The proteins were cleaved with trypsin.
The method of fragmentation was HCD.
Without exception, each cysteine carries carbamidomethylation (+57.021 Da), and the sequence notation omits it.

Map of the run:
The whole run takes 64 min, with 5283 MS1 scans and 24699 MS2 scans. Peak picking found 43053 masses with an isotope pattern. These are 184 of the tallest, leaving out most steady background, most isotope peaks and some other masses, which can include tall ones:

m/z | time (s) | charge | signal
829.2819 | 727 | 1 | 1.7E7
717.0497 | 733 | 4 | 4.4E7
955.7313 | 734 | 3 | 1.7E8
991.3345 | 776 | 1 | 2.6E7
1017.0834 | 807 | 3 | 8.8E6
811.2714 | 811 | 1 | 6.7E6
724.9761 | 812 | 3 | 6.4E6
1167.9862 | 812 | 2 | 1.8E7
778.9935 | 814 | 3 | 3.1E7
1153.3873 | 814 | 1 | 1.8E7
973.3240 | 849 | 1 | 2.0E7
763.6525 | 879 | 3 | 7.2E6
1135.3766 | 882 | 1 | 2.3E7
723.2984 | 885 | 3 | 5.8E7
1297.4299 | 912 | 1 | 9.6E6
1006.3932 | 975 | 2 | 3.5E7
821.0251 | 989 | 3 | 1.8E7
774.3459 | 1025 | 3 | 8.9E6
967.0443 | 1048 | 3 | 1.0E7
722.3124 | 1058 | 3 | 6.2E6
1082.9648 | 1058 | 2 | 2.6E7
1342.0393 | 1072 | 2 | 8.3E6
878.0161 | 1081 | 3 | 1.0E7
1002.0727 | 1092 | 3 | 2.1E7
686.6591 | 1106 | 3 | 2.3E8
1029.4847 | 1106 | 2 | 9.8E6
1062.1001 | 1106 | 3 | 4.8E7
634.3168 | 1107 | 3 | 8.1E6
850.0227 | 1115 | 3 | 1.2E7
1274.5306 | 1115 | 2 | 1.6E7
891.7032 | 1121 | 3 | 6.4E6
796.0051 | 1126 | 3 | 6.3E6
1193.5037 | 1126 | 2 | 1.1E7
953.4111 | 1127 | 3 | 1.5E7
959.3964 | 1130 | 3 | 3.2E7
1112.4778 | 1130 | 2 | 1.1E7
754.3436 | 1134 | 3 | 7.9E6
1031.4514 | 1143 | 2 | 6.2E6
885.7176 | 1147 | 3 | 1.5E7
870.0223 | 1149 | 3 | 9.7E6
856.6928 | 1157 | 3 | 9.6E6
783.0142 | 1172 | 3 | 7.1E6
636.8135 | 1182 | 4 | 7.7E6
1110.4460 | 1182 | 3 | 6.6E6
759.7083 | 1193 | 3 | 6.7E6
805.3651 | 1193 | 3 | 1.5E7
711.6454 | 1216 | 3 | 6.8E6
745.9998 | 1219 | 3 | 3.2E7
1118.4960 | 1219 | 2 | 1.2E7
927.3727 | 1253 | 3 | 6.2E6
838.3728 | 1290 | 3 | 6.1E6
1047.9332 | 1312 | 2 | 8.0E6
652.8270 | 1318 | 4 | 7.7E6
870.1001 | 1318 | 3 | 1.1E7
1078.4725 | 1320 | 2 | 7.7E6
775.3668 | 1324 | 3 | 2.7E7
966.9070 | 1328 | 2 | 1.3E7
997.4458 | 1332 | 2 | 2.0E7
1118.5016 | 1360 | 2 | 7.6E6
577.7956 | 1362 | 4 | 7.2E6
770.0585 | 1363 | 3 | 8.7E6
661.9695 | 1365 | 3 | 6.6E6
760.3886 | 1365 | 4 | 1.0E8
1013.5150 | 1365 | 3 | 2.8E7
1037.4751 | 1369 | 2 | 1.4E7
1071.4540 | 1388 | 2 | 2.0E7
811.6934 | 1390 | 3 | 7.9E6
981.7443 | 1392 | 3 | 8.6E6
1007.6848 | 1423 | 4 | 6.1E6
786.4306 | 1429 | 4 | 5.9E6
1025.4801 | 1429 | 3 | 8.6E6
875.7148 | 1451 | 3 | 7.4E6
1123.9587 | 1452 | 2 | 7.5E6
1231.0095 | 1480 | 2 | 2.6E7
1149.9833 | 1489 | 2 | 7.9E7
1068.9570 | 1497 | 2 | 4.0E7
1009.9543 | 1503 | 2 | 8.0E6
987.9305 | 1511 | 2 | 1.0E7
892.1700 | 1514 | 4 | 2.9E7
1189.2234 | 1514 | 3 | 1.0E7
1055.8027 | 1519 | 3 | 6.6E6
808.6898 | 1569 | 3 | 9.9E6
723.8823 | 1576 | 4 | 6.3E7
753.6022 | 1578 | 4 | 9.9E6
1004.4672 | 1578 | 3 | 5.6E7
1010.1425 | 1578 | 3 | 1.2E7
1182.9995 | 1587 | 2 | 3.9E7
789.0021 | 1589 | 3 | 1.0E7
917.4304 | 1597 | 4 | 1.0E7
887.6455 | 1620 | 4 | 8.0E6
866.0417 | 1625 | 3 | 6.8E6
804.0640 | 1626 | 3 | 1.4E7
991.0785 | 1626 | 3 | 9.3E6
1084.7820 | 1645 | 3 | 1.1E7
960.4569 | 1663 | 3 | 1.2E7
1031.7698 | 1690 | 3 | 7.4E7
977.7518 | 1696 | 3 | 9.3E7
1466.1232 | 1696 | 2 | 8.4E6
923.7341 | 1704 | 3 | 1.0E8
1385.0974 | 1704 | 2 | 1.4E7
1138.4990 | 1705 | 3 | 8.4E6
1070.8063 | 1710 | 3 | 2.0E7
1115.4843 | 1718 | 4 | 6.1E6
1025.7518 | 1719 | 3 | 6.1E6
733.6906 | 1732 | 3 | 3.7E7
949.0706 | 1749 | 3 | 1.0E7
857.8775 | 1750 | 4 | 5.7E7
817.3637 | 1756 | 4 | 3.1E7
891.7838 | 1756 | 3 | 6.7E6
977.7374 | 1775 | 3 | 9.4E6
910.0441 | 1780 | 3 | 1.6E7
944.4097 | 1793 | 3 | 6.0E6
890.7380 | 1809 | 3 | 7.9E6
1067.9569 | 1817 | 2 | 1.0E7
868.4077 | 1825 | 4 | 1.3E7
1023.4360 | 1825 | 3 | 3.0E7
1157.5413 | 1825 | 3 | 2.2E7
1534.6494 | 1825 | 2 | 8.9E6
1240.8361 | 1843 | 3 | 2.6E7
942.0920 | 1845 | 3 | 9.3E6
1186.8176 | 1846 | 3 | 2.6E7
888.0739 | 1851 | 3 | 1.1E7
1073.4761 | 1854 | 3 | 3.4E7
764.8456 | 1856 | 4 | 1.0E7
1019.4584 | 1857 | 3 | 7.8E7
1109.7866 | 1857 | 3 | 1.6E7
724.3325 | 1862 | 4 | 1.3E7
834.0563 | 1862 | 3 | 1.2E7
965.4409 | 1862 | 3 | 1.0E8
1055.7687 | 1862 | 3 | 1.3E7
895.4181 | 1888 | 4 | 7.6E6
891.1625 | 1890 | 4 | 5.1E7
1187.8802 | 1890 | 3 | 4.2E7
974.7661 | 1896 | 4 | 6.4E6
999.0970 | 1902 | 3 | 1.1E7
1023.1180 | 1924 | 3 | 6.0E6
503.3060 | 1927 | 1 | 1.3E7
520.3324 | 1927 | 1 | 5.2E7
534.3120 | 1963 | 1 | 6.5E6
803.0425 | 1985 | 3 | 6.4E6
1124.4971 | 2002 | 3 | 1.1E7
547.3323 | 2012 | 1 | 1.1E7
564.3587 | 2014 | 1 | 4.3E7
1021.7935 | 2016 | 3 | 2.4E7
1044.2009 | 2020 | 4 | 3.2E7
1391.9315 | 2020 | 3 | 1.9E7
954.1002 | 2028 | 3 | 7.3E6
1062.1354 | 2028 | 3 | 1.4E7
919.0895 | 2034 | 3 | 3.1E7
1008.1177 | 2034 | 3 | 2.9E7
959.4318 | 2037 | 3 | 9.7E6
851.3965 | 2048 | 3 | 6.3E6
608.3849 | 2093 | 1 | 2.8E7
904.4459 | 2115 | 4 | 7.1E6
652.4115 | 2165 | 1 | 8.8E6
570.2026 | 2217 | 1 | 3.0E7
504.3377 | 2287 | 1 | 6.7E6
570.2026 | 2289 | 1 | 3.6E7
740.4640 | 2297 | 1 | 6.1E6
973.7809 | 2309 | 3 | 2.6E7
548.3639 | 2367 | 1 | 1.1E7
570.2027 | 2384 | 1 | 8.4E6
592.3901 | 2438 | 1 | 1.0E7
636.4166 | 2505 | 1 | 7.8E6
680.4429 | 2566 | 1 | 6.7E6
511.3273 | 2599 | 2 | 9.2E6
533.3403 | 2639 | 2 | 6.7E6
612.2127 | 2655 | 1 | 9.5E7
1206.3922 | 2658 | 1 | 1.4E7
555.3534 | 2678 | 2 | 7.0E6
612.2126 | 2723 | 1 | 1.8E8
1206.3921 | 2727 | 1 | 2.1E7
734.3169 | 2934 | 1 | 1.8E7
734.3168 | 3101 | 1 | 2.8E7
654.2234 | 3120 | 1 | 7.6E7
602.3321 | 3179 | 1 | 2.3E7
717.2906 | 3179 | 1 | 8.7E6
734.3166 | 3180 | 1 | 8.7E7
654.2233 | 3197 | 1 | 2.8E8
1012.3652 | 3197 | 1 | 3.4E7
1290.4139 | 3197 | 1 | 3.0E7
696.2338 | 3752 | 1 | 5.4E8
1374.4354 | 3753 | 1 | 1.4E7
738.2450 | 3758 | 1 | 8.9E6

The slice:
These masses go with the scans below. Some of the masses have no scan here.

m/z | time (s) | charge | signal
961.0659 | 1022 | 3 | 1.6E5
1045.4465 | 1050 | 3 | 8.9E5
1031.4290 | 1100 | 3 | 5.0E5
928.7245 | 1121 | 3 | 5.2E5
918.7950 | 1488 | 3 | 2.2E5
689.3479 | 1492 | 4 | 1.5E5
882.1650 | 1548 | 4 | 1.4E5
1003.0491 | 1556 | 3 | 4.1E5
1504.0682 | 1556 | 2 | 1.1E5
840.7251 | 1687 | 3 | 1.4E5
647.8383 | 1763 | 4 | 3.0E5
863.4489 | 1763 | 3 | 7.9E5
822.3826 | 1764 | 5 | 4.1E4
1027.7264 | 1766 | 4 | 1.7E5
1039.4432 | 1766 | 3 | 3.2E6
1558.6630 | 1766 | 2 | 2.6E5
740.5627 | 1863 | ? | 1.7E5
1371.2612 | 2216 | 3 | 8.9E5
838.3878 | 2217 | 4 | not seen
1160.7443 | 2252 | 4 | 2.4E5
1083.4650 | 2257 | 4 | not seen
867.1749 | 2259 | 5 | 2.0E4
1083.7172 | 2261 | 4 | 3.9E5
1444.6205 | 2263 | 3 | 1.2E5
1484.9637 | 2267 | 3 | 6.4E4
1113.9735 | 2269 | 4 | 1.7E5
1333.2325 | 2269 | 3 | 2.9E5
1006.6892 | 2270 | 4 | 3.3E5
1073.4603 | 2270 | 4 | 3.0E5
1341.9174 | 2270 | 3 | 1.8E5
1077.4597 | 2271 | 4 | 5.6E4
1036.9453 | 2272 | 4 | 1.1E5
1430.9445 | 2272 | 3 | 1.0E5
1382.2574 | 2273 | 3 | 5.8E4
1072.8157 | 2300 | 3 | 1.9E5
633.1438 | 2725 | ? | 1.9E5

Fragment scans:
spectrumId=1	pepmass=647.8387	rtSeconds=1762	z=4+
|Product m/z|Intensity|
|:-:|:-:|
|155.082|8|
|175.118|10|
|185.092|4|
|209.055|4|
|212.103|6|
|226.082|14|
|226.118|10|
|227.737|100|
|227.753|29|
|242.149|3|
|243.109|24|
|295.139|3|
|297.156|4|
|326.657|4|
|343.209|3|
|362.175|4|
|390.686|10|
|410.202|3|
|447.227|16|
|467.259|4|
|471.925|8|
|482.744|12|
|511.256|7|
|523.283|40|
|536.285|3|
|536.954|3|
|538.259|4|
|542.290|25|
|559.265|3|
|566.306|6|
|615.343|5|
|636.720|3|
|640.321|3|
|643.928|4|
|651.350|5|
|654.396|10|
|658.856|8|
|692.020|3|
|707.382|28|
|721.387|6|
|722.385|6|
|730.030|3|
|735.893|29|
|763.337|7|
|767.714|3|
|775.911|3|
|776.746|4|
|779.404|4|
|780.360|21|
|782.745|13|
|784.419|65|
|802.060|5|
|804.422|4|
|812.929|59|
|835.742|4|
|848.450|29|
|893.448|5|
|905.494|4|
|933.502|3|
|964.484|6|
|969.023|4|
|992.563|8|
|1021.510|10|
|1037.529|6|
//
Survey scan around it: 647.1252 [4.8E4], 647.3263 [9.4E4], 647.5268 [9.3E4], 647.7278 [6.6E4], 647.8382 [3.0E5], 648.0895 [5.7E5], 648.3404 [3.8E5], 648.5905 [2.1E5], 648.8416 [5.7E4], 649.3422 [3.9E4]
Putative peptide: NQPSPQAGLAGPGPSGYGAARPTIPAR
Estimated probability: 99%
Assigned peaks: y1+ 175.118; y3+ 343.209; y6+ 654.396; y12++ 615.343; y13++ 658.856; y14++ 707.382; y14+++ 471.925; y15++ 735.893; y16++ 784.419; y16+++ 523.283; y17++ 812.929; y17+++ 542.290; y18++ 848.450; y20++ 933.502; y21++ 969.023; y23+++ 721.387; y25+++ 782.745; b2+ 243.109; b8+ 780.360; b9+ 893.448; b10+ 964.484; b11+ 1021.510; y10-NH3+ 992.563; y16-NH3++ 775.911; y17-NH3++ 804.422; b2-NH3+ 226.082; b8-NH3+ 763.337; int. GP 155.082; int. PS 185.092; int. GPG 212.103; int. QP 226.118; int. AGL 242.149; int. PQA 297.156; int. QPSP 410.202; int. PQAGL 467.259; int. PSPQAG 538.259

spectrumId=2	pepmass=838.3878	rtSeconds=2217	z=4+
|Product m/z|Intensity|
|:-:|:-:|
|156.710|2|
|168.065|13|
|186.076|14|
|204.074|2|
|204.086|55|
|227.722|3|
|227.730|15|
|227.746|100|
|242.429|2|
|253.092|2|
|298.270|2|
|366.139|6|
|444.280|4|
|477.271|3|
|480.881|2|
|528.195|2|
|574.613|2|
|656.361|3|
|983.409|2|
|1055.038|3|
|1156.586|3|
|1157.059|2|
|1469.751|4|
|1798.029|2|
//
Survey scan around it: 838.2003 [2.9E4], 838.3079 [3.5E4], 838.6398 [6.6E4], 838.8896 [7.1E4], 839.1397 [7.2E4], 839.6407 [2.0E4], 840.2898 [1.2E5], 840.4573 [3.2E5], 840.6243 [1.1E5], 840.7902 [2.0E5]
Putative peptide: unknown

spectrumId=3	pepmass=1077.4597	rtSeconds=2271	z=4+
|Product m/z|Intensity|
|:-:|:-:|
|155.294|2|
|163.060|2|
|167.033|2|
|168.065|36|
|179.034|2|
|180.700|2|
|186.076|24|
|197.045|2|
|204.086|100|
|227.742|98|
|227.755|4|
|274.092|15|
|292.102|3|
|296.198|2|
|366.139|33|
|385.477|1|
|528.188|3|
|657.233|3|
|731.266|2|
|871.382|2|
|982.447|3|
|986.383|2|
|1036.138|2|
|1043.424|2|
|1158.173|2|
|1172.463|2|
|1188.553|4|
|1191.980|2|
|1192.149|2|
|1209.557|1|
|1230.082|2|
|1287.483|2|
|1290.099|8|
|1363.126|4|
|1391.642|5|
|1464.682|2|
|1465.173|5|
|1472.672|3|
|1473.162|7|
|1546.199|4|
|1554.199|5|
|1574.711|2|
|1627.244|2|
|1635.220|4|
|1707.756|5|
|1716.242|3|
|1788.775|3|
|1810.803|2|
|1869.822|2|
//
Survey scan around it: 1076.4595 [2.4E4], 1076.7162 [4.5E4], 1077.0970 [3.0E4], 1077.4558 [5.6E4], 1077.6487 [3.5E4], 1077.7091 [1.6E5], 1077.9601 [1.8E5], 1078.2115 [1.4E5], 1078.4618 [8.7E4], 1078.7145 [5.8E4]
Putative peptide: VLTLANFTTKDEGDYMCELR plus an N-glycan near 1931 Da; its composition is open
Estimated probability: 90%
Assigned peaks: y6+ 871.382; y8+ 1043.424; y9+ 1172.463; y10+ 1287.483; b3-H2O+ 296.198; HexNAc-2H2O 168.065; HexNAc-H2O 186.076; HexNAc 204.086; HexHexNAc 366.139; Hex2HexNAc 528.188; Y4+++ 1036.138; Y0++ 1188.553; Y1++ 1290.099; Y1+Fuc++ 1363.126; Y2++ 1391.642; Y2+Fuc++ 1464.682; Y3++ 1472.672; Y2+Fuc++ isotope 1465.173; Y3++ isotope 1473.162

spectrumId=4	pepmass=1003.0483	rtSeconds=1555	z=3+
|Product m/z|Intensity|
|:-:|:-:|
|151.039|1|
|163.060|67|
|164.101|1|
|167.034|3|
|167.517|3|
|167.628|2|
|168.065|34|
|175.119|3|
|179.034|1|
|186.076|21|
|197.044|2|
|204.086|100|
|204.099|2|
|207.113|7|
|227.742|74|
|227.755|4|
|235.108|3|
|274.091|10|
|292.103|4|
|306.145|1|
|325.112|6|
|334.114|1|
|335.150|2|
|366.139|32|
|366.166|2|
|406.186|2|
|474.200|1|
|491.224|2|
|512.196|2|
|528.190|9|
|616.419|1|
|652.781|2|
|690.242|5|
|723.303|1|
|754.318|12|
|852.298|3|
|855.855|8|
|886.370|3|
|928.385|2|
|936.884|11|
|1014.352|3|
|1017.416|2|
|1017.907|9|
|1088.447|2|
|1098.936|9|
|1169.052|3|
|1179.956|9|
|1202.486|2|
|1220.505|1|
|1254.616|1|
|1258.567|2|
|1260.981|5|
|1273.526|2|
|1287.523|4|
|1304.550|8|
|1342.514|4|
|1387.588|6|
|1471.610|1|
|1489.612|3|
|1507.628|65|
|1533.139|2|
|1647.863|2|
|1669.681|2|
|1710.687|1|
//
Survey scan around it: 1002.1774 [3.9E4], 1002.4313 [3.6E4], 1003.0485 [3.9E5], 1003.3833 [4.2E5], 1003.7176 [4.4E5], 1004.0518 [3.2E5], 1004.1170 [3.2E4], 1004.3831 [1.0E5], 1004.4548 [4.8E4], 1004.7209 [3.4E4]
Putative peptide: SFANAM[+15.9949]YNACR carrying about 1687 Da of N-glycan of unsettled composition
Estimated probability: 90%
Assigned peaks: y1+ 175.119; y2+ 335.150; y3+ 406.186; b2+ 235.108; b3+ 306.145; b5+ 491.224; b5-NH3+ 474.200; a2+ 207.113; HexNAc-2H2O 168.065; HexNAc-H2O 186.076; HexNAc 204.086; HexHexNAc 366.139; HexHexNAcFuc 512.196; Hex2HexNAc 528.190; Y2+Fuc++ 936.884; Y1+Fuc+ 1669.681

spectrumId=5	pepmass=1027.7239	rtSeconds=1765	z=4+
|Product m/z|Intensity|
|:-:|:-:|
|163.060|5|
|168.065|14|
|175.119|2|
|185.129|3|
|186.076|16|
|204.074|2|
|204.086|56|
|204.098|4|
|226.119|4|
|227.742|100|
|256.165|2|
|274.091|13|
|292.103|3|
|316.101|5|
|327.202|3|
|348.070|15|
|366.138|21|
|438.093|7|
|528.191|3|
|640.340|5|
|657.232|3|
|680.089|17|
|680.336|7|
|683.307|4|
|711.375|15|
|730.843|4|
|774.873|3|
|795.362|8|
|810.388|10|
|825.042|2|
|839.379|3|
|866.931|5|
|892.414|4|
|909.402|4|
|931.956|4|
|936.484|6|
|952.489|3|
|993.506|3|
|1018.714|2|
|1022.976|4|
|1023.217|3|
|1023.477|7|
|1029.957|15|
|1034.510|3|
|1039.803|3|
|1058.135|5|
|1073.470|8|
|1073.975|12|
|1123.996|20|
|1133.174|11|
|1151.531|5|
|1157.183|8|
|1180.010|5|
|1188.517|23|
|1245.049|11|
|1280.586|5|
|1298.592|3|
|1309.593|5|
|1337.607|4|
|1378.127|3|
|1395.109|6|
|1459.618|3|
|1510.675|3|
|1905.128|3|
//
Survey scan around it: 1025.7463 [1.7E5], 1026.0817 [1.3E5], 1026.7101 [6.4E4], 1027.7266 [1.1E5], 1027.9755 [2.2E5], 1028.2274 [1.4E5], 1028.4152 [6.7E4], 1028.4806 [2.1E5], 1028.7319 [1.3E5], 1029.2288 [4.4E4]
Putative peptide: LAAAQGQAPQGPTQDGGALETSPQEDEPRGEEPDMTSVSR
Estimated probability: 99%
Assigned peaks: y1+ 175.119; y6+ 680.336; y7+ 795.362; y8+ 892.414; y13++ 730.843; y18++ 1029.957; y19++ 1073.470; y20++ 1123.996; y21++ 1188.517; y22++ 1245.049; y23++ 1280.586; y25++ 1337.607; y26++ 1395.109; y30+++ 1058.135; y32+++ 1133.174; b2+ 185.129; b3+ 256.165; b4+ 327.202; b7+ 640.340; b8+ 711.375; b10+ 936.484; b11+ 993.506; y21-NH3++ 1180.010; precursor-H2O++++ 1023.217; precursor-NH3++++ 1023.477; y19++ isotope 1073.975

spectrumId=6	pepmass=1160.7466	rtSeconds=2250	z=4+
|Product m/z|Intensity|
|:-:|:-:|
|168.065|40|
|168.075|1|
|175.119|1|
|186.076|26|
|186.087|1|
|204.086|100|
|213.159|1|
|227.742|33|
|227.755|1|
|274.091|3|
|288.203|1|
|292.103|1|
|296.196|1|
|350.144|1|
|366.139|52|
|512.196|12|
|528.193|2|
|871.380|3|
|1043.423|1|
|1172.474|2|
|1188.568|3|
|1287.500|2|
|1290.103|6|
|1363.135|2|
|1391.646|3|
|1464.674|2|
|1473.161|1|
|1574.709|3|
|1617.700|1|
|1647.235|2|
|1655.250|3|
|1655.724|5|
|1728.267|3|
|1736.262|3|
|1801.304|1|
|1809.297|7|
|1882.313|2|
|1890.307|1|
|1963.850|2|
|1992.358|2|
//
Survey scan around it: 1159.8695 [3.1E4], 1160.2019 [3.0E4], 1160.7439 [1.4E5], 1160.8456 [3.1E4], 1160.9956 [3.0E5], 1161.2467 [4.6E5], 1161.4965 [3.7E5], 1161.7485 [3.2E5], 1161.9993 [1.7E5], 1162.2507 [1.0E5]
Putative peptide: VLTLAN[+2262.8143]FTTKDEGDYMCELR isolated at M+1
Estimated probability: 90%
Assigned peaks: y1+ 175.119; y2+ 288.203; y6+ 871.380; y8+ 1043.423; y9+ 1172.474; y10+ 1287.500; y13+ 1617.700; b2+ 213.159; b3-H2O+ 296.196; HexNAc-2H2O 168.065; HexNAc-H2O 186.076; HexNAc 204.086; NeuAc-H2O 274.091; NeuAc 292.103; HexHexNAc 366.139; HexHexNAcFuc 512.196; Hex2HexNAc 528.193; Y0++ 1188.568; Y1++ 1290.103; Y1+Fuc++ 1363.135; Y2++ 1391.646; Y2+Fuc++ 1464.674; int. AN 186.087

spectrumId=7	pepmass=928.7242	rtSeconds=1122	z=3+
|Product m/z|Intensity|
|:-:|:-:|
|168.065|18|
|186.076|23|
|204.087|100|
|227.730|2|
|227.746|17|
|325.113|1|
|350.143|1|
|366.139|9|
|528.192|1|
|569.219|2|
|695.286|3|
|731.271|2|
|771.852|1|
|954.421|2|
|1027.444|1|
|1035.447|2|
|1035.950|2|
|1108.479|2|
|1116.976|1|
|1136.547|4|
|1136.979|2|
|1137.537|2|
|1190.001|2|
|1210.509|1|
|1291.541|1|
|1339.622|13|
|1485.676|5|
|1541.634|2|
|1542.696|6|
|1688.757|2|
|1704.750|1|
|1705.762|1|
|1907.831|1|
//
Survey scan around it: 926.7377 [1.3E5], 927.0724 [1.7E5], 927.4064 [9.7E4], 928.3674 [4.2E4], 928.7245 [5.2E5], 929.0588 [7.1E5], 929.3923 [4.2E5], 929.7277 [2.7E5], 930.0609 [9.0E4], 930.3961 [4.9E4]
Putative peptide: no peptide assigned

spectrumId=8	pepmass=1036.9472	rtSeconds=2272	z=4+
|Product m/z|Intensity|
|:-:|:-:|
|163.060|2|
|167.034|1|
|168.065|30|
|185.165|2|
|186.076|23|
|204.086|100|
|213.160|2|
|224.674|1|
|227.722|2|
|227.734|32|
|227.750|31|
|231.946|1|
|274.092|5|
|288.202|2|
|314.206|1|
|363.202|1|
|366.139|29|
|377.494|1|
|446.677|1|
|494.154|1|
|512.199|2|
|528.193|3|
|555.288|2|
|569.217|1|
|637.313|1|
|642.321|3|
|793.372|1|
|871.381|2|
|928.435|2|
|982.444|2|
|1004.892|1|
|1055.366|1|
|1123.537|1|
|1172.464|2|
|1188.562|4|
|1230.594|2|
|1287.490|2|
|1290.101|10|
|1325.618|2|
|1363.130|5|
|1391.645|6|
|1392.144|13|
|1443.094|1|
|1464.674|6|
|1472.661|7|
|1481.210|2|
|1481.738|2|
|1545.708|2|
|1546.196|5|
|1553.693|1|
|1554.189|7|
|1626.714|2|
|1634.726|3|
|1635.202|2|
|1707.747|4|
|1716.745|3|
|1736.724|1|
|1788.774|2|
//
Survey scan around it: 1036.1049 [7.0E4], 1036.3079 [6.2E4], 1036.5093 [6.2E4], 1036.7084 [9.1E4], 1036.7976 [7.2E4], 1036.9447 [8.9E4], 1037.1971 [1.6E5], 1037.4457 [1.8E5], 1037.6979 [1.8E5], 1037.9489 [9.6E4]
Putative peptide: VLTLAN[+1768.6395]FTTKDEGDYMCELR
Estimated probability: 90%
Assigned peaks: y2+ 288.202; y6+ 871.381; y9+ 1172.464; y10+ 1287.490; b2+ 213.160; b3+ 314.206; a2+ 185.165; HexNAc-2H2O 168.065; HexNAc-H2O 186.076; HexNAc 204.086; HexHexNAc 366.139; HexHexNAcFuc 512.199; Hex2HexNAc 528.193; Y0++ 1188.562; Y1++ 1290.101; Y1+Fuc++ 1363.130; Y2++ 1391.645; Y2+Fuc++ 1464.674; Y3++ 1472.661; Y4++ 1553.693; Y5++ 1634.726; Y2++ isotope 1392.144

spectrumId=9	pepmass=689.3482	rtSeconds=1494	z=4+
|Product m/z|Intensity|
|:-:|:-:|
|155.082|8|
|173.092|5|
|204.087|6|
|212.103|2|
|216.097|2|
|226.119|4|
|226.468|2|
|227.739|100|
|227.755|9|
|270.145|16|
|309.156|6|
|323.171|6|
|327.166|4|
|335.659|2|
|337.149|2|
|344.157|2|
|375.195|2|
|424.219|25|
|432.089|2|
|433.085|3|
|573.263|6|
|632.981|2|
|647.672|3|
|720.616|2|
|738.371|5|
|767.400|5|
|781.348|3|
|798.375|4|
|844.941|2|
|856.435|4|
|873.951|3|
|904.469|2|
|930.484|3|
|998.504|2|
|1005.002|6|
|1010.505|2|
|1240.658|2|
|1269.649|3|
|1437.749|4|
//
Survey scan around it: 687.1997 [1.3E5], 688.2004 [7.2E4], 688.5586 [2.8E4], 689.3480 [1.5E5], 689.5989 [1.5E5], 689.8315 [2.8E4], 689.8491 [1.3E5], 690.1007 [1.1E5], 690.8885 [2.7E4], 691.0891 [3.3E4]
Putative peptide: QTSQQPAGPPAQQRPPPQGGPPQPGPGP
Estimated probability: 90%
Assigned peaks: y2+ 173.092; y3+ 270.145; y4+ 327.166; y5+ 424.219; y19++ 930.484; b5+ 573.263; b8+ 798.375; b14++ 738.371; b20++ 1005.002; y2-H2O+ 155.082; y4-H2O+ 309.156; b2-H2O+ 212.103; b8-NH3+ 781.348; int. PAG 226.119; int. PPQ 323.171; int. SQQ 344.157

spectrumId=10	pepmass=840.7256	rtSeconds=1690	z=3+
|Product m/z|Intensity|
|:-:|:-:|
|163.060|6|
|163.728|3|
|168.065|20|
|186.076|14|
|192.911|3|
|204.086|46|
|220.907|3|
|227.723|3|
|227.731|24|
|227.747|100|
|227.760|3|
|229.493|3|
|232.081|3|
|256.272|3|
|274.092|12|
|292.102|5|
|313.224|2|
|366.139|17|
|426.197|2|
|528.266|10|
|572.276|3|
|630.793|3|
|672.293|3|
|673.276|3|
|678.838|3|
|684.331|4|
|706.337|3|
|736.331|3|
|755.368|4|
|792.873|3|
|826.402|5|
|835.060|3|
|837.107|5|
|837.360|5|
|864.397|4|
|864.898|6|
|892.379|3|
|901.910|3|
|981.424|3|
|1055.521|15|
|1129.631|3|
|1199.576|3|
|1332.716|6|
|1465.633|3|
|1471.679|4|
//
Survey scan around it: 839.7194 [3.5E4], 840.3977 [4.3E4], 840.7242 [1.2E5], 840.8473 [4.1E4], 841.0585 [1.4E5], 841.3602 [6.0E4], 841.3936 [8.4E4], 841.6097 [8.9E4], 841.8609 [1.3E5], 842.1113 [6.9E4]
Putative peptide: LQSTEFSPSGSEAGSPGLQNGEGQR
Estimated probability: 60%
Assigned peaks: y10+ 1055.521; y10++ 528.266; y12+ 1199.576; y18++ 864.397; b6+ 706.337; b15+ 1465.633; precursor-NH3+++ 835.060; y18++ isotope 864.898
Probably co-isolated: TPGAAASGAAASSNDGNCGCLPNPGTFEECHRK (4+), giving b9+ 684.331; b10+ 755.368; b11+ 826.402; y12+ 1471.679

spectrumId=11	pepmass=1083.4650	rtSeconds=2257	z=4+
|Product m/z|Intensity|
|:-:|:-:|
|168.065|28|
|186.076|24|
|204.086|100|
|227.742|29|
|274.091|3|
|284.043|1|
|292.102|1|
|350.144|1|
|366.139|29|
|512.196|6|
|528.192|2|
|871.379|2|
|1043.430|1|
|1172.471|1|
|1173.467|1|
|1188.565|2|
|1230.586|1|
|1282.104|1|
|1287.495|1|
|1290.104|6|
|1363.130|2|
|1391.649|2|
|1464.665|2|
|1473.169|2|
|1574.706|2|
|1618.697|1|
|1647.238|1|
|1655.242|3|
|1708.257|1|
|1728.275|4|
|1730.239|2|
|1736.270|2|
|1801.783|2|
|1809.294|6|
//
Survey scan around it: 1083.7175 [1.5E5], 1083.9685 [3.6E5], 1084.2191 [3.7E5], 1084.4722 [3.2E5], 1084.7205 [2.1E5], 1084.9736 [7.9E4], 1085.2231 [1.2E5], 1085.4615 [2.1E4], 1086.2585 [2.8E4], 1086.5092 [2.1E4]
Putative peptide: VLTLANFTTKDEGDYMCELR, glycosylated (about 1955 Da of glycan, composition uncertain)
Estimated probability: 90%
Assigned peaks: y6+ 871.379; y8+ 1043.430; y9+ 1172.471; y10+ 1287.495; HexNAc-2H2O 168.065; HexNAc-H2O 186.076; HexNAc 204.086; NeuAc-H2O 274.091; NeuAc 292.102; HexHexNAc 366.139; Hex2HexNAc 528.192; Y0++ 1188.565; Y1++ 1290.104; Y2++ 1391.649; y9+ isotope 1173.467

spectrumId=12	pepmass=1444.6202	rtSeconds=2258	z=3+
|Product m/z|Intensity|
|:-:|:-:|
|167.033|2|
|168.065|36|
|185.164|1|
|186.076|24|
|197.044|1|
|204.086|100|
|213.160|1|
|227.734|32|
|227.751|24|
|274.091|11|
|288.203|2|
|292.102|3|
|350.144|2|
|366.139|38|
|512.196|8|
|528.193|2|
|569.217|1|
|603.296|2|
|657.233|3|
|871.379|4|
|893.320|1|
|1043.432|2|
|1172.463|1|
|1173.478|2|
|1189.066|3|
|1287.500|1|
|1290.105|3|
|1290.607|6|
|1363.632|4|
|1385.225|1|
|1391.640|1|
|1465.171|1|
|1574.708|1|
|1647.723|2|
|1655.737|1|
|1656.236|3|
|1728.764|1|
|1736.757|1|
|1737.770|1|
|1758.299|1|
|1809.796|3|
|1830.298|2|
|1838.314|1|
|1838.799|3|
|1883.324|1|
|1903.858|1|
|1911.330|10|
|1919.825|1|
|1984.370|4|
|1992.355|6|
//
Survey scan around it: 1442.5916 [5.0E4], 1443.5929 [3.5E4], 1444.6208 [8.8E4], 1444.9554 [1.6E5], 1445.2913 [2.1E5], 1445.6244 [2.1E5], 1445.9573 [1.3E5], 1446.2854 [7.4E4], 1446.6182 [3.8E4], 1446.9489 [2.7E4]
Putative peptide: VLTLANFTTKDEGDYMCELR with an N-glycan of about 1956 Da, composition not settled
Estimated probability: 90%
Assigned peaks: y2+ 288.203; y6+ 871.379; y8+ 1043.432; y9+ 1172.463; y10+ 1287.500; b2+ 213.160; a2+ 185.164; HexNAc-2H2O 168.065; HexNAc-H2O 186.076; HexNAc 204.086; HexHexNAc 366.139; HexHexNAcFuc 512.196; Hex2HexNAc 528.193; Y1++ 1290.105; Y2++ 1391.640; Y1++ isotope 1290.607

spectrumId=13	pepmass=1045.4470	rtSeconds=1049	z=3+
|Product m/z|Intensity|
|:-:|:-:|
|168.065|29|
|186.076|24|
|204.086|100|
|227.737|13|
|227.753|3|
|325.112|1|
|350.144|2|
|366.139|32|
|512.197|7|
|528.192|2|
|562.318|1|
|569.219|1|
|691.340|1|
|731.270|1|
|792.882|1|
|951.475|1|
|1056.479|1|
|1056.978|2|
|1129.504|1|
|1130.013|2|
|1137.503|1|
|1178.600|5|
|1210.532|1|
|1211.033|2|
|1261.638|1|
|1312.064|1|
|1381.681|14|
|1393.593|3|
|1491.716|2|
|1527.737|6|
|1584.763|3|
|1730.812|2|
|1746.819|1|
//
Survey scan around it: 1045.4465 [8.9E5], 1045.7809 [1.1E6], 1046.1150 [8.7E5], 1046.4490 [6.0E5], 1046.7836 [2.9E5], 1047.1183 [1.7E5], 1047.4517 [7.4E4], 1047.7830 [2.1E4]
Putative peptide: LNSSSQTNSLK with an N-glycan of about 1956 Da, composition not settled
Estimated probability: 90%
Assigned peaks: y5+ 562.318; y9+ 951.475; HexNAc-2H2O 168.065; HexNAc-H2O 186.076; HexNAc 204.086; HexHexNAc 366.139; HexHexNAcFuc 512.197; Hex2HexNAc 528.192; Y1++ 691.340; Y2++ 792.882; Y0+ 1178.600; Y1+ 1381.681; Y1+Fuc+ 1527.737; Y2+ 1584.763; Y2+Fuc+ 1730.812; Y3+ 1746.819

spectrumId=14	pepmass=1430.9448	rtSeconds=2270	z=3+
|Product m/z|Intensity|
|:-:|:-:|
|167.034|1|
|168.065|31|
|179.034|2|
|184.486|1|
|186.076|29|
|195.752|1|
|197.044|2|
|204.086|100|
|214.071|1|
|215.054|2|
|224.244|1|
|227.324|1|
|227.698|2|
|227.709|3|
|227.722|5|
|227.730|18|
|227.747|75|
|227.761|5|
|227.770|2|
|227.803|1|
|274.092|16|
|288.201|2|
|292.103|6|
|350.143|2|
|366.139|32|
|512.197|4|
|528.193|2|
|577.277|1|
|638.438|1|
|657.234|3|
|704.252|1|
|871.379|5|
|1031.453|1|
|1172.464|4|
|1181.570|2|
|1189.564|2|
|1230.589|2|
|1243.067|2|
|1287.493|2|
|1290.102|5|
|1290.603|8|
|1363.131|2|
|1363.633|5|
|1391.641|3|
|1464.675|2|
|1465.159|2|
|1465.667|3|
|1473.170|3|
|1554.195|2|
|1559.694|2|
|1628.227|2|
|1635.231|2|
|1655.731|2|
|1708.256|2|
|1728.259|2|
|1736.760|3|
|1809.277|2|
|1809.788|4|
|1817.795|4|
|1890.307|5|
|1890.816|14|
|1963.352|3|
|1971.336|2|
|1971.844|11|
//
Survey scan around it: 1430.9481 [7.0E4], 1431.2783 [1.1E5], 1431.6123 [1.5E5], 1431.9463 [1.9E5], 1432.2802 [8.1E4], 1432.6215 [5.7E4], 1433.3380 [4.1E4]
Putative peptide: VLTLANFTTKDEGDYMCELR plus an N-glycan near 1915 Da; its composition is open
Estimated probability: 90%
Assigned peaks: y2+ 288.201; y4+ 577.277; y6+ 871.379; y9+ 1172.464; y10+ 1287.493; HexNAc-2H2O 168.065; HexNAc-H2O 186.076; HexNAc 204.086; HexHexNAc 366.139; HexHexNAcFuc 512.197; Hex2HexNAc 528.193; Y1++ 1290.102; Y1+Fuc++ 1363.131; Y2++ 1391.641; Y2+Fuc++ 1464.675; Y1++ isotope 1290.603; Y1+Fuc++ isotope 1363.633

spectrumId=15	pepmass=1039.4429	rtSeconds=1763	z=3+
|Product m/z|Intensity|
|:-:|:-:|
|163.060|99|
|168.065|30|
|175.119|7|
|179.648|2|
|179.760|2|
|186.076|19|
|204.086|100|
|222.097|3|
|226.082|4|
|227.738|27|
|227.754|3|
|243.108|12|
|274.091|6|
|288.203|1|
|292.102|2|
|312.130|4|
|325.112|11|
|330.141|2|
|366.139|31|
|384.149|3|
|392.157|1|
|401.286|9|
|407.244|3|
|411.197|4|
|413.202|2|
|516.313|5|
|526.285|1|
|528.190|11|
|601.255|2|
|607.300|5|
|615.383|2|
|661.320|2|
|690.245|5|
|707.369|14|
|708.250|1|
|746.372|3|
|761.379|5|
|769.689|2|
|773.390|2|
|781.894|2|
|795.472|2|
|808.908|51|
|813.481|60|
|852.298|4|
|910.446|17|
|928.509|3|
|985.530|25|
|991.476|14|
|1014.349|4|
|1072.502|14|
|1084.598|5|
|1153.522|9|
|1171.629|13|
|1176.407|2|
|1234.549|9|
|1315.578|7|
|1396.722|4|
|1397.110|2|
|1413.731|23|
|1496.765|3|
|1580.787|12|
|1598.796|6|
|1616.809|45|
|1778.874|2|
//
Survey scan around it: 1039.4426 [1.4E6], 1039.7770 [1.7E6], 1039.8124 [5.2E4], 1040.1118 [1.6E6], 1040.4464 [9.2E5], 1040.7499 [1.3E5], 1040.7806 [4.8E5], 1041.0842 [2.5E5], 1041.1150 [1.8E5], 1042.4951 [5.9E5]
Putative peptide: NQSVGDPTVDLIR plus an N-glycan near 1703 Da; its composition is open
Estimated probability: 90%
Assigned peaks: y1+ 175.119; y2+ 288.203; y3+ 401.286; y4+ 516.313; y5+ 615.383; y7+ 813.481; y7++ 407.244; y8+ 928.509; y9+ 985.530; y10+ 1084.598; y11+ 1171.629; b2+ 243.108; b3+ 330.141; b6+ 601.255; y7-H2O+ 795.472; b2-NH3+ 226.082; b3-H2O+ 312.130; b4-H2O+ 411.197; HexNAc-2H2O 168.065; HexNAc-H2O 186.076; HexNAc 204.086; HexHexNAc 366.139; Hex2HexNAc 528.190; Y2+++ 607.300; Y3+++ 661.320; Y0++ 707.369; Y1++ 808.908; Y2++ 910.446; Y3++ 991.476; Y4++ 1072.502; Y5++ 1153.522; Y0+ 1413.731; Y1+ 1616.809; int. DPTV 413.202; int. PTVDL 526.285

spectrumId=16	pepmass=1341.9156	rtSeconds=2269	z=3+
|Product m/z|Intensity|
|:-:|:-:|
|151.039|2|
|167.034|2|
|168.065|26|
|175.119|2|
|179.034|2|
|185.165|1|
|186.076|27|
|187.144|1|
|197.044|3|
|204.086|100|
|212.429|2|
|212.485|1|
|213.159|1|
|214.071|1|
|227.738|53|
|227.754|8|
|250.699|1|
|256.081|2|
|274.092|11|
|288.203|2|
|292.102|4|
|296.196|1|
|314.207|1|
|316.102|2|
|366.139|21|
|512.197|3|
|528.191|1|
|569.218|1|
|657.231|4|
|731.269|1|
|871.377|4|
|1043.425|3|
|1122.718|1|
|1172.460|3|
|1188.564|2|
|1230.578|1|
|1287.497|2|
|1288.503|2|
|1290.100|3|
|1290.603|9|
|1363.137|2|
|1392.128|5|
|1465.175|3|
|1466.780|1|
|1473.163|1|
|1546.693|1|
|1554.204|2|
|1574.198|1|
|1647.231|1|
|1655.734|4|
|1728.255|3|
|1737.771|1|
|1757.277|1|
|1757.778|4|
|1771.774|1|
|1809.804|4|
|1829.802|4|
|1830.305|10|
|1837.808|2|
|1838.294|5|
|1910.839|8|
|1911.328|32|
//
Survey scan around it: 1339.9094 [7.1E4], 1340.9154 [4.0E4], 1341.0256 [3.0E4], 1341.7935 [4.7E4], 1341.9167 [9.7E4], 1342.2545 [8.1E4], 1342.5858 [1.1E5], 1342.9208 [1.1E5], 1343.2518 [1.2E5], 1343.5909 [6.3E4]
Putative peptide: VLTLANFTTKDEGDYMCELR carrying about 1648 Da of N-glycan of unsettled composition
Estimated probability: 90%
Assigned peaks: y1+ 175.119; y2+ 288.203; y6+ 871.377; y8+ 1043.425; y9+ 1172.460; y10+ 1287.497; b2+ 213.159; b3+ 314.207; b3-H2O+ 296.196; a2+ 185.165; HexNAc-2H2O 168.065; HexNAc-H2O 186.076; HexNAc 204.086; HexHexNAc 366.139; HexHexNAcFuc 512.197; Hex2HexNAc 528.191; Y0++ 1188.564; Y1++ 1290.100; Y1+Fuc++ 1363.137; y10+ isotope 1288.503

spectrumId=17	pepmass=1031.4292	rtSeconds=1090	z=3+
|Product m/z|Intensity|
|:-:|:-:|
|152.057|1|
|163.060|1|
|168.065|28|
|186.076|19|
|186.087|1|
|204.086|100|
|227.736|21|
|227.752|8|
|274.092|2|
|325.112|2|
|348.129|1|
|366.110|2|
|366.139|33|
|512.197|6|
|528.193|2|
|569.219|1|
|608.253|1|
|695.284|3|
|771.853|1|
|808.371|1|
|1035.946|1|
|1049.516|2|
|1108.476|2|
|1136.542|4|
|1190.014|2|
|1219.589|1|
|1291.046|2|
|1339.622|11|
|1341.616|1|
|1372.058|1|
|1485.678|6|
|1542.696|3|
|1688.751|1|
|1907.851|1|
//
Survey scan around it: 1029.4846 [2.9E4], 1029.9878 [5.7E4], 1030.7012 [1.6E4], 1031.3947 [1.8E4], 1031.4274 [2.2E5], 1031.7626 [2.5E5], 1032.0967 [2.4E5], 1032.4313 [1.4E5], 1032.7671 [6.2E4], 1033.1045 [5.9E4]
Putative peptide: ITNISSDDSGK plus an N-glycan near 1956 Da; its composition is open
Estimated probability: 90%
Assigned peaks: y6+ 608.253; y7+ 695.284; y8+ 808.371; HexNAc-2H2O 168.065; HexNAc-H2O 186.076; HexNAc 204.086; HexHexNAc 366.139; HexHexNAcFuc 512.197; Hex2HexNAc 528.193; Y2++ 771.853; Y0+ 1136.542; Y1+ 1339.622; Y1+Fuc+ 1485.678; Y2+ 1542.696; Y2+Fuc+ 1688.751

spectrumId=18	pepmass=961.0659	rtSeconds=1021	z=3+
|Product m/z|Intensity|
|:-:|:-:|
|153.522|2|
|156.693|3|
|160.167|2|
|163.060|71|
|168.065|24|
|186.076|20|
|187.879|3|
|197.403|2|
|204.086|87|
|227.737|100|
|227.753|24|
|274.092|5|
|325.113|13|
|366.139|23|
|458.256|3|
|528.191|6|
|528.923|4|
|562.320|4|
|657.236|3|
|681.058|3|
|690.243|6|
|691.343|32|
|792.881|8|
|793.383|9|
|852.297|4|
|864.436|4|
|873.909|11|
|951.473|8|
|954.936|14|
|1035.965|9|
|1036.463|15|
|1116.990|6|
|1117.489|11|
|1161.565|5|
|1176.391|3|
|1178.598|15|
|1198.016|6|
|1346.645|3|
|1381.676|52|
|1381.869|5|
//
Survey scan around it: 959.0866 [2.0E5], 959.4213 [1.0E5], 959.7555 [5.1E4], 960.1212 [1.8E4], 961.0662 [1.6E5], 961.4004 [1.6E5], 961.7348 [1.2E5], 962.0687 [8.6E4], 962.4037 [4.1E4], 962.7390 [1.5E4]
Putative peptide: LN[+1702.5813]SSSQTNSLK
Estimated probability: 90%
Assigned peaks: y5+ 562.320; y8+ 864.436; y9+ 951.473; HexNAc-2H2O 168.065; HexNAc-H2O 186.076; HexNAc 204.086; HexHexNAc 366.139; Hex2HexNAc 528.191; Y2+++ 528.923; Y1++ 691.343; Y2++ 792.881; Y3++ 873.909; Y4++ 954.936; Y5++ 1035.965; Y0+ 1178.598; Y1+ 1381.676; Y2++ isotope 793.383; Y5++ isotope 1036.463

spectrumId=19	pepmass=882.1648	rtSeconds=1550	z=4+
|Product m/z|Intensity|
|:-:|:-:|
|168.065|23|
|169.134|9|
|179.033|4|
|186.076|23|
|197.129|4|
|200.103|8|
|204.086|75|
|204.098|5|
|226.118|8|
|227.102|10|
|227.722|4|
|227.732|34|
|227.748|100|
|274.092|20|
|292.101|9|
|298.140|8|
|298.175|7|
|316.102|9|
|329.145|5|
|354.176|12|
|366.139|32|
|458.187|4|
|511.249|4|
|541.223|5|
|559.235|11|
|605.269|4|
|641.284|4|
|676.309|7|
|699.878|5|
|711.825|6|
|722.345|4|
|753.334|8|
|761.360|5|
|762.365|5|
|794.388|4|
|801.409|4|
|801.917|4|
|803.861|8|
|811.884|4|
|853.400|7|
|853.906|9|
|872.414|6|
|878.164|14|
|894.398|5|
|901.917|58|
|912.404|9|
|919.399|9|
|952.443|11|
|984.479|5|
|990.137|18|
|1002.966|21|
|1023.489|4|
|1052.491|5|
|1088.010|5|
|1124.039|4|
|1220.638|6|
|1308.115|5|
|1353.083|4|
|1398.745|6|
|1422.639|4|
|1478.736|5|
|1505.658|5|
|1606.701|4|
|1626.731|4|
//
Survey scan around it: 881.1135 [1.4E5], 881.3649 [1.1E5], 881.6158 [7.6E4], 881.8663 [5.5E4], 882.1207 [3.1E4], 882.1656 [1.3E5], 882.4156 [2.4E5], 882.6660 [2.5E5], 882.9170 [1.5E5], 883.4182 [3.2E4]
Putative peptide: AQEETPQQPEAAAAVTTPVTPAGHSHPETN[+0.9840]SNEK
Estimated probability: 55%
Other contenders: AQEETPQQPEAAAAVTTPVTPAGHSHPETNSN[+0.9840]EK - 25%
Assigned peaks (best match): y8+ 919.399; y14+ 1505.658; y14++ 753.334; y15+ 1606.701; y15++ 803.861; y17++ 901.917; y18++ 952.443; y19++ 1002.966; y20++ 1052.491; y21++ 1088.010; y30+++ 1023.489; b2+ 200.103; b3+ 329.145; b4+ 458.187; b5+ 559.235; b8+ 912.404; b14+ 1422.639; b5-H2O+ 541.223; b8-H2O+ 894.398; int. PAG 226.118; int. PEA 298.140; int. TPV 298.175; int. PQQ 354.176; int. PEAAAA 511.249

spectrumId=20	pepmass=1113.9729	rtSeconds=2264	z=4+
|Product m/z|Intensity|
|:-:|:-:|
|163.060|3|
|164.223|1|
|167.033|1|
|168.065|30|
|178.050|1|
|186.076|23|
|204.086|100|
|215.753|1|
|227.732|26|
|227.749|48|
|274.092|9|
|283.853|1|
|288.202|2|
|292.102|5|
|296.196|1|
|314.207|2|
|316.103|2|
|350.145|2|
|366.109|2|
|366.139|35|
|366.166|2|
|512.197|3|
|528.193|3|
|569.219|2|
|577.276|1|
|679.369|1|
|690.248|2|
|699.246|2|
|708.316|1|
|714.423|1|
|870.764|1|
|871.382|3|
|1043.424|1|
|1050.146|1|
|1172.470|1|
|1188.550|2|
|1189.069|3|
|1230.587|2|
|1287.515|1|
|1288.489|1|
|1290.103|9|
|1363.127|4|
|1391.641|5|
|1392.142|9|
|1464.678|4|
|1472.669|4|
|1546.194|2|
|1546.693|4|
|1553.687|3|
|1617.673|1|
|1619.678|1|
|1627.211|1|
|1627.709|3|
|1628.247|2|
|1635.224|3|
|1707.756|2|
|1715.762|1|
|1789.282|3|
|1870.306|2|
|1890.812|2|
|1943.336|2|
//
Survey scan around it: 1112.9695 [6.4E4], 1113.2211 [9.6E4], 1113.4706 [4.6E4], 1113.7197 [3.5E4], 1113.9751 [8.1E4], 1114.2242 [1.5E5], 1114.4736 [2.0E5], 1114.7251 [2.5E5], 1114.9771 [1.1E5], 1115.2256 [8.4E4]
Putative peptide: VLTLANFTTKDEGDYMCELR plus an N-glycan near 2077 Da; its composition is open
Estimated probability: 90%
Assigned peaks: y2+ 288.202; y4+ 577.276; y5+ 708.316; y6+ 871.382; y8+ 1043.424; y9+ 1172.470; y13+ 1617.673; b3+ 314.207; b3-H2O+ 296.196; HexNAc-2H2O 168.065; HexNAc-H2O 186.076; HexNAc 204.086; HexHexNAc 366.139; HexHexNAcFuc 512.197; Hex2HexNAc 528.193; Y1++ 1290.103; Y1+Fuc++ 1363.127; Y2++ 1391.641; Y2+Fuc++ 1464.678; Y3++ 1472.669; Y4++ 1553.687; Y2++ isotope 1392.142

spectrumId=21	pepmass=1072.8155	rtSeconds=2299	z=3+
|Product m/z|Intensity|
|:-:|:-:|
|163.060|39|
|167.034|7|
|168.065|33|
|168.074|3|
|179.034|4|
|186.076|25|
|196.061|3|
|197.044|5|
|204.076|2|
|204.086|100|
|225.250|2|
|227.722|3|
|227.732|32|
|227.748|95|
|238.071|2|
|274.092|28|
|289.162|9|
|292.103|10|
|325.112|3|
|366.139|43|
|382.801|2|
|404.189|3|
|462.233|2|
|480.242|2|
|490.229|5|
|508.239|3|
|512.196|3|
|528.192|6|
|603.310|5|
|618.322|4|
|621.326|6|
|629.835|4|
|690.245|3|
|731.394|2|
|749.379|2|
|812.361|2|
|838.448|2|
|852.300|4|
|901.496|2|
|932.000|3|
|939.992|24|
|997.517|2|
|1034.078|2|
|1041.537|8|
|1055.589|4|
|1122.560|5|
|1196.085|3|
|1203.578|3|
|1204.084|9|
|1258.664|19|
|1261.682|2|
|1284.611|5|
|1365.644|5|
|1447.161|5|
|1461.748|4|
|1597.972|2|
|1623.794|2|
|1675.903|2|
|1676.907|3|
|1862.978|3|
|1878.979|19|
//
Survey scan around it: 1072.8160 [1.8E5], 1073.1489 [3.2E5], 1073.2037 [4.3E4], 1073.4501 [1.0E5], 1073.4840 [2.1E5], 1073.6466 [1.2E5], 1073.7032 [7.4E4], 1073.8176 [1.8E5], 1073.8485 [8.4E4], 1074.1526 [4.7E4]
Putative peptide: LSYSGIPLNLTLDNR, glycosylated (about 1541 Da of glycan, composition uncertain)
Estimated probability: 90%
Assigned peaks: y2+ 289.162; y3+ 404.189; y5+ 618.322; y6+ 731.394; y9+ 1055.589; b5+ 508.239; b6+ 621.326; b5-H2O+ 490.229; b6-H2O+ 603.310; a5+ 480.242; HexNAc-2H2O 168.065; HexNAc-H2O 186.076; HexNAc 204.086; HexHexNAc 366.139; Hex2HexNAc 528.192; Y0++ 838.448; Y1++ 939.992; Y2++ 1041.537; Y3++ 1122.560; Y4++ 1203.578; Y5++ 1284.611; Y0+ 1675.903; Y1+ 1878.979; Y0+ isotope 1676.907

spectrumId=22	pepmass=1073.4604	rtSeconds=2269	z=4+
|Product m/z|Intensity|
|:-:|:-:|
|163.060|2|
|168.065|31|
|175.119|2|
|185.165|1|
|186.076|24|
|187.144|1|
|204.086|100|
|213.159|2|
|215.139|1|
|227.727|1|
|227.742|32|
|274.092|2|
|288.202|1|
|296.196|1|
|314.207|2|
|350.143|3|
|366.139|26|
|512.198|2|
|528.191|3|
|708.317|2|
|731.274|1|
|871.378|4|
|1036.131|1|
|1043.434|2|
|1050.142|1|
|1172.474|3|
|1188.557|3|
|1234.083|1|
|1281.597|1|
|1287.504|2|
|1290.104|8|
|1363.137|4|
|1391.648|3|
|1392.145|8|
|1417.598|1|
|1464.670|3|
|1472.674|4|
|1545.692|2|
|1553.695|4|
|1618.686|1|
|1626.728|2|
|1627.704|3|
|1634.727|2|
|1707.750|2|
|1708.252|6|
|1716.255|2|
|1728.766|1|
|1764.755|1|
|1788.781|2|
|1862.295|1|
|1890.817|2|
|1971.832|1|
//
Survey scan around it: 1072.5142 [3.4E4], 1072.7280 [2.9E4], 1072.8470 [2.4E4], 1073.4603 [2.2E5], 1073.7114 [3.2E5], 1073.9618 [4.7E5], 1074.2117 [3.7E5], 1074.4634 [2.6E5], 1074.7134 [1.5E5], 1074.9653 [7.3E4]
Putative peptide: VLTLANFTTKDEGDYMCELR, glycosylated (about 1915 Da of glycan, composition uncertain)
Estimated probability: 90%
Assigned peaks: y1+ 175.119; y2+ 288.202; y5+ 708.317; y6+ 871.378; y8+ 1043.434; y9+ 1172.474; y10+ 1287.504; y14+ 1764.755; b2+ 213.159; b3+ 314.207; b3-H2O+ 296.196; a2+ 185.165; HexNAc-2H2O 168.065; HexNAc-H2O 186.076; HexNAc 204.086; HexHexNAc 366.139; HexHexNAcFuc 512.198; Hex2HexNAc 528.191; Y4+++ 1036.131; Y0++ 1188.557; Y1++ 1290.104; Y1+Fuc++ 1363.137; Y2++ 1391.648; Y2+Fuc++ 1464.670; Y3++ 1472.674; Y4++ 1553.695; Y5++ 1634.727; int. LT-CO 187.144; int. LT 215.139; Y2++ isotope 1392.145

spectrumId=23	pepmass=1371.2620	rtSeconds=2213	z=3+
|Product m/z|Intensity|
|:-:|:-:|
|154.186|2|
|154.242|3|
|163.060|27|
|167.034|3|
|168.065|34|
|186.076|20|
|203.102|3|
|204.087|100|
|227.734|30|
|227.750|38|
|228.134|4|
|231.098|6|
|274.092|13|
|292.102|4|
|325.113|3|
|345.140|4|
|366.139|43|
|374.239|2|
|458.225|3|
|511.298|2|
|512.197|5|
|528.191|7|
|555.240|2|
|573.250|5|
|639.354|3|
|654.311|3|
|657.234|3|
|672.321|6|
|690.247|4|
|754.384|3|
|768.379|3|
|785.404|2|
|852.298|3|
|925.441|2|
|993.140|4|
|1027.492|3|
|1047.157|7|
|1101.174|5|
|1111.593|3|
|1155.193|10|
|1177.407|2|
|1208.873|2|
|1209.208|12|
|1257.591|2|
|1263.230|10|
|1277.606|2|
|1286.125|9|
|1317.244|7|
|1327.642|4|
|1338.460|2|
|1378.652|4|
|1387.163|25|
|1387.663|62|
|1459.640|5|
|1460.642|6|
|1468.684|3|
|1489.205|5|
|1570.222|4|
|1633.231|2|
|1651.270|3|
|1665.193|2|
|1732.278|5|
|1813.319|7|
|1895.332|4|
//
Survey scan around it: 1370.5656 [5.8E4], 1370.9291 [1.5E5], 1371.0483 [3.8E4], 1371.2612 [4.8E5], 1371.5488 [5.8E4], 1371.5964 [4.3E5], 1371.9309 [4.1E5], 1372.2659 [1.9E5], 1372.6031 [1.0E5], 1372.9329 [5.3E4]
Putative peptide: unknown

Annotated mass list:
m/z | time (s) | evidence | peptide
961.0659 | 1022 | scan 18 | LN[+1702.5813]SSSQTNSLK
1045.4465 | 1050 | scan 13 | LNSSSQTNSLK with an N-glycan of about 1956 Da, composition not settled
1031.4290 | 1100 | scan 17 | ITNISSDDSGK carrying about 1956 Da of N-glycan of unsettled composition
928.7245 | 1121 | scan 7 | unknown
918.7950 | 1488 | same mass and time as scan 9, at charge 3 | QTSQQPAGPPAQQRPPPQGGPPQPGPGP
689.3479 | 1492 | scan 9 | QTSQQPAGPPAQQRPPPQGGPPQPGPGP
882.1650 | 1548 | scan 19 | AQEETPQQPEAAAAVTTPVTPAGHSHPETN[+0.9840]SNEK (uncertain)
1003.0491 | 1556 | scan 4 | SFANAM[+15.9949]YNACR carrying about 1687 Da of N-glycan of unsettled composition
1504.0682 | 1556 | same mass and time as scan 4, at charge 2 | SFANAM[+15.9949]YNACR carrying about 1687 Da of N-glycan of unsettled composition
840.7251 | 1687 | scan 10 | LQSTEFSPSGSEAGSPGLQNGEGQR (uncertain)
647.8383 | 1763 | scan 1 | NQPSPQAGLAGPGPSGYGAARPTIPAR
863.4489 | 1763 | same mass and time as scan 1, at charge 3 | NQPSPQAGLAGPGPSGYGAARPTIPAR
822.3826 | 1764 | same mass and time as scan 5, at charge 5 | LAAAQGQAPQGPTQDGGALETSPQEDEPRGEEPDMTSVSR
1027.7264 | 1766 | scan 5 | LAAAQGQAPQGPTQDGGALETSPQEDEPRGEEPDMTSVSR
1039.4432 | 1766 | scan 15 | NQSVGDPTVDLIR with an N-glycan of about 1703 Da, composition not settled
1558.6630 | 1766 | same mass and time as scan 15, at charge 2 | NQSVGDPTVDLIR, glycosylated (about 1703 Da of glycan, composition uncertain)
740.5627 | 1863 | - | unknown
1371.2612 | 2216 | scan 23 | unknown
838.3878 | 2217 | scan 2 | unknown
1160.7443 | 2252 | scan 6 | VLTLAN[+2262.8143]FTTKDEGDYMCELR isolated at M+1
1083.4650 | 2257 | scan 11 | VLTLANFTTKDEGDYMCELR, glycosylated (about 1955 Da of glycan, composition uncertain)
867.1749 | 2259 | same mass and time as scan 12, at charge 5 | VLTLANFTTKDEGDYMCELR, glycosylated (about 1956 Da of glycan, composition uncertain)
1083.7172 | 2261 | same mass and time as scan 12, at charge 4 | VLTLANFTTKDEGDYMCELR carrying about 1956 Da of N-glycan of unsettled composition
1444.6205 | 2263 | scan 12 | VLTLANFTTKDEGDYMCELR carrying about 1956 Da of N-glycan of unsettled composition
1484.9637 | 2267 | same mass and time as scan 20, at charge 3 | VLTLANFTTKDEGDYMCELR plus an N-glycan near 2077 Da; its composition is open
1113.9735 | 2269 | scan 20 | VLTLANFTTKDEGDYMCELR carrying about 2077 Da of N-glycan of unsettled composition
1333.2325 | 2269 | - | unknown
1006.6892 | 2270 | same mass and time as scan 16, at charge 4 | VLTLANFTTKDEGDYMCELR, glycosylated (about 1648 Da of glycan, composition uncertain)
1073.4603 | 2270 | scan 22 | VLTLANFTTKDEGDYMCELR, glycosylated (about 1915 Da of glycan, composition uncertain)
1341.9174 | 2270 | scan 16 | VLTLANFTTKDEGDYMCELR, glycosylated (about 1648 Da of glycan, composition uncertain)
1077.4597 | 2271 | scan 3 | VLTLANFTTKDEGDYMCELR plus an N-glycan near 1931 Da; its composition is open
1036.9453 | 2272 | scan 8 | VLTLAN[+1768.6395]FTTKDEGDYMCELR
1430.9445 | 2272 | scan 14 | VLTLANFTTKDEGDYMCELR plus an N-glycan near 1915 Da; its composition is open
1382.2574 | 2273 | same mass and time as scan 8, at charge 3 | VLTLAN[+1768.6395]FTTKDEGDYMCELR
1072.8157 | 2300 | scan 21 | LSYSGIPLNLTLDNR carrying about 1541 Da of N-glycan of unsettled composition
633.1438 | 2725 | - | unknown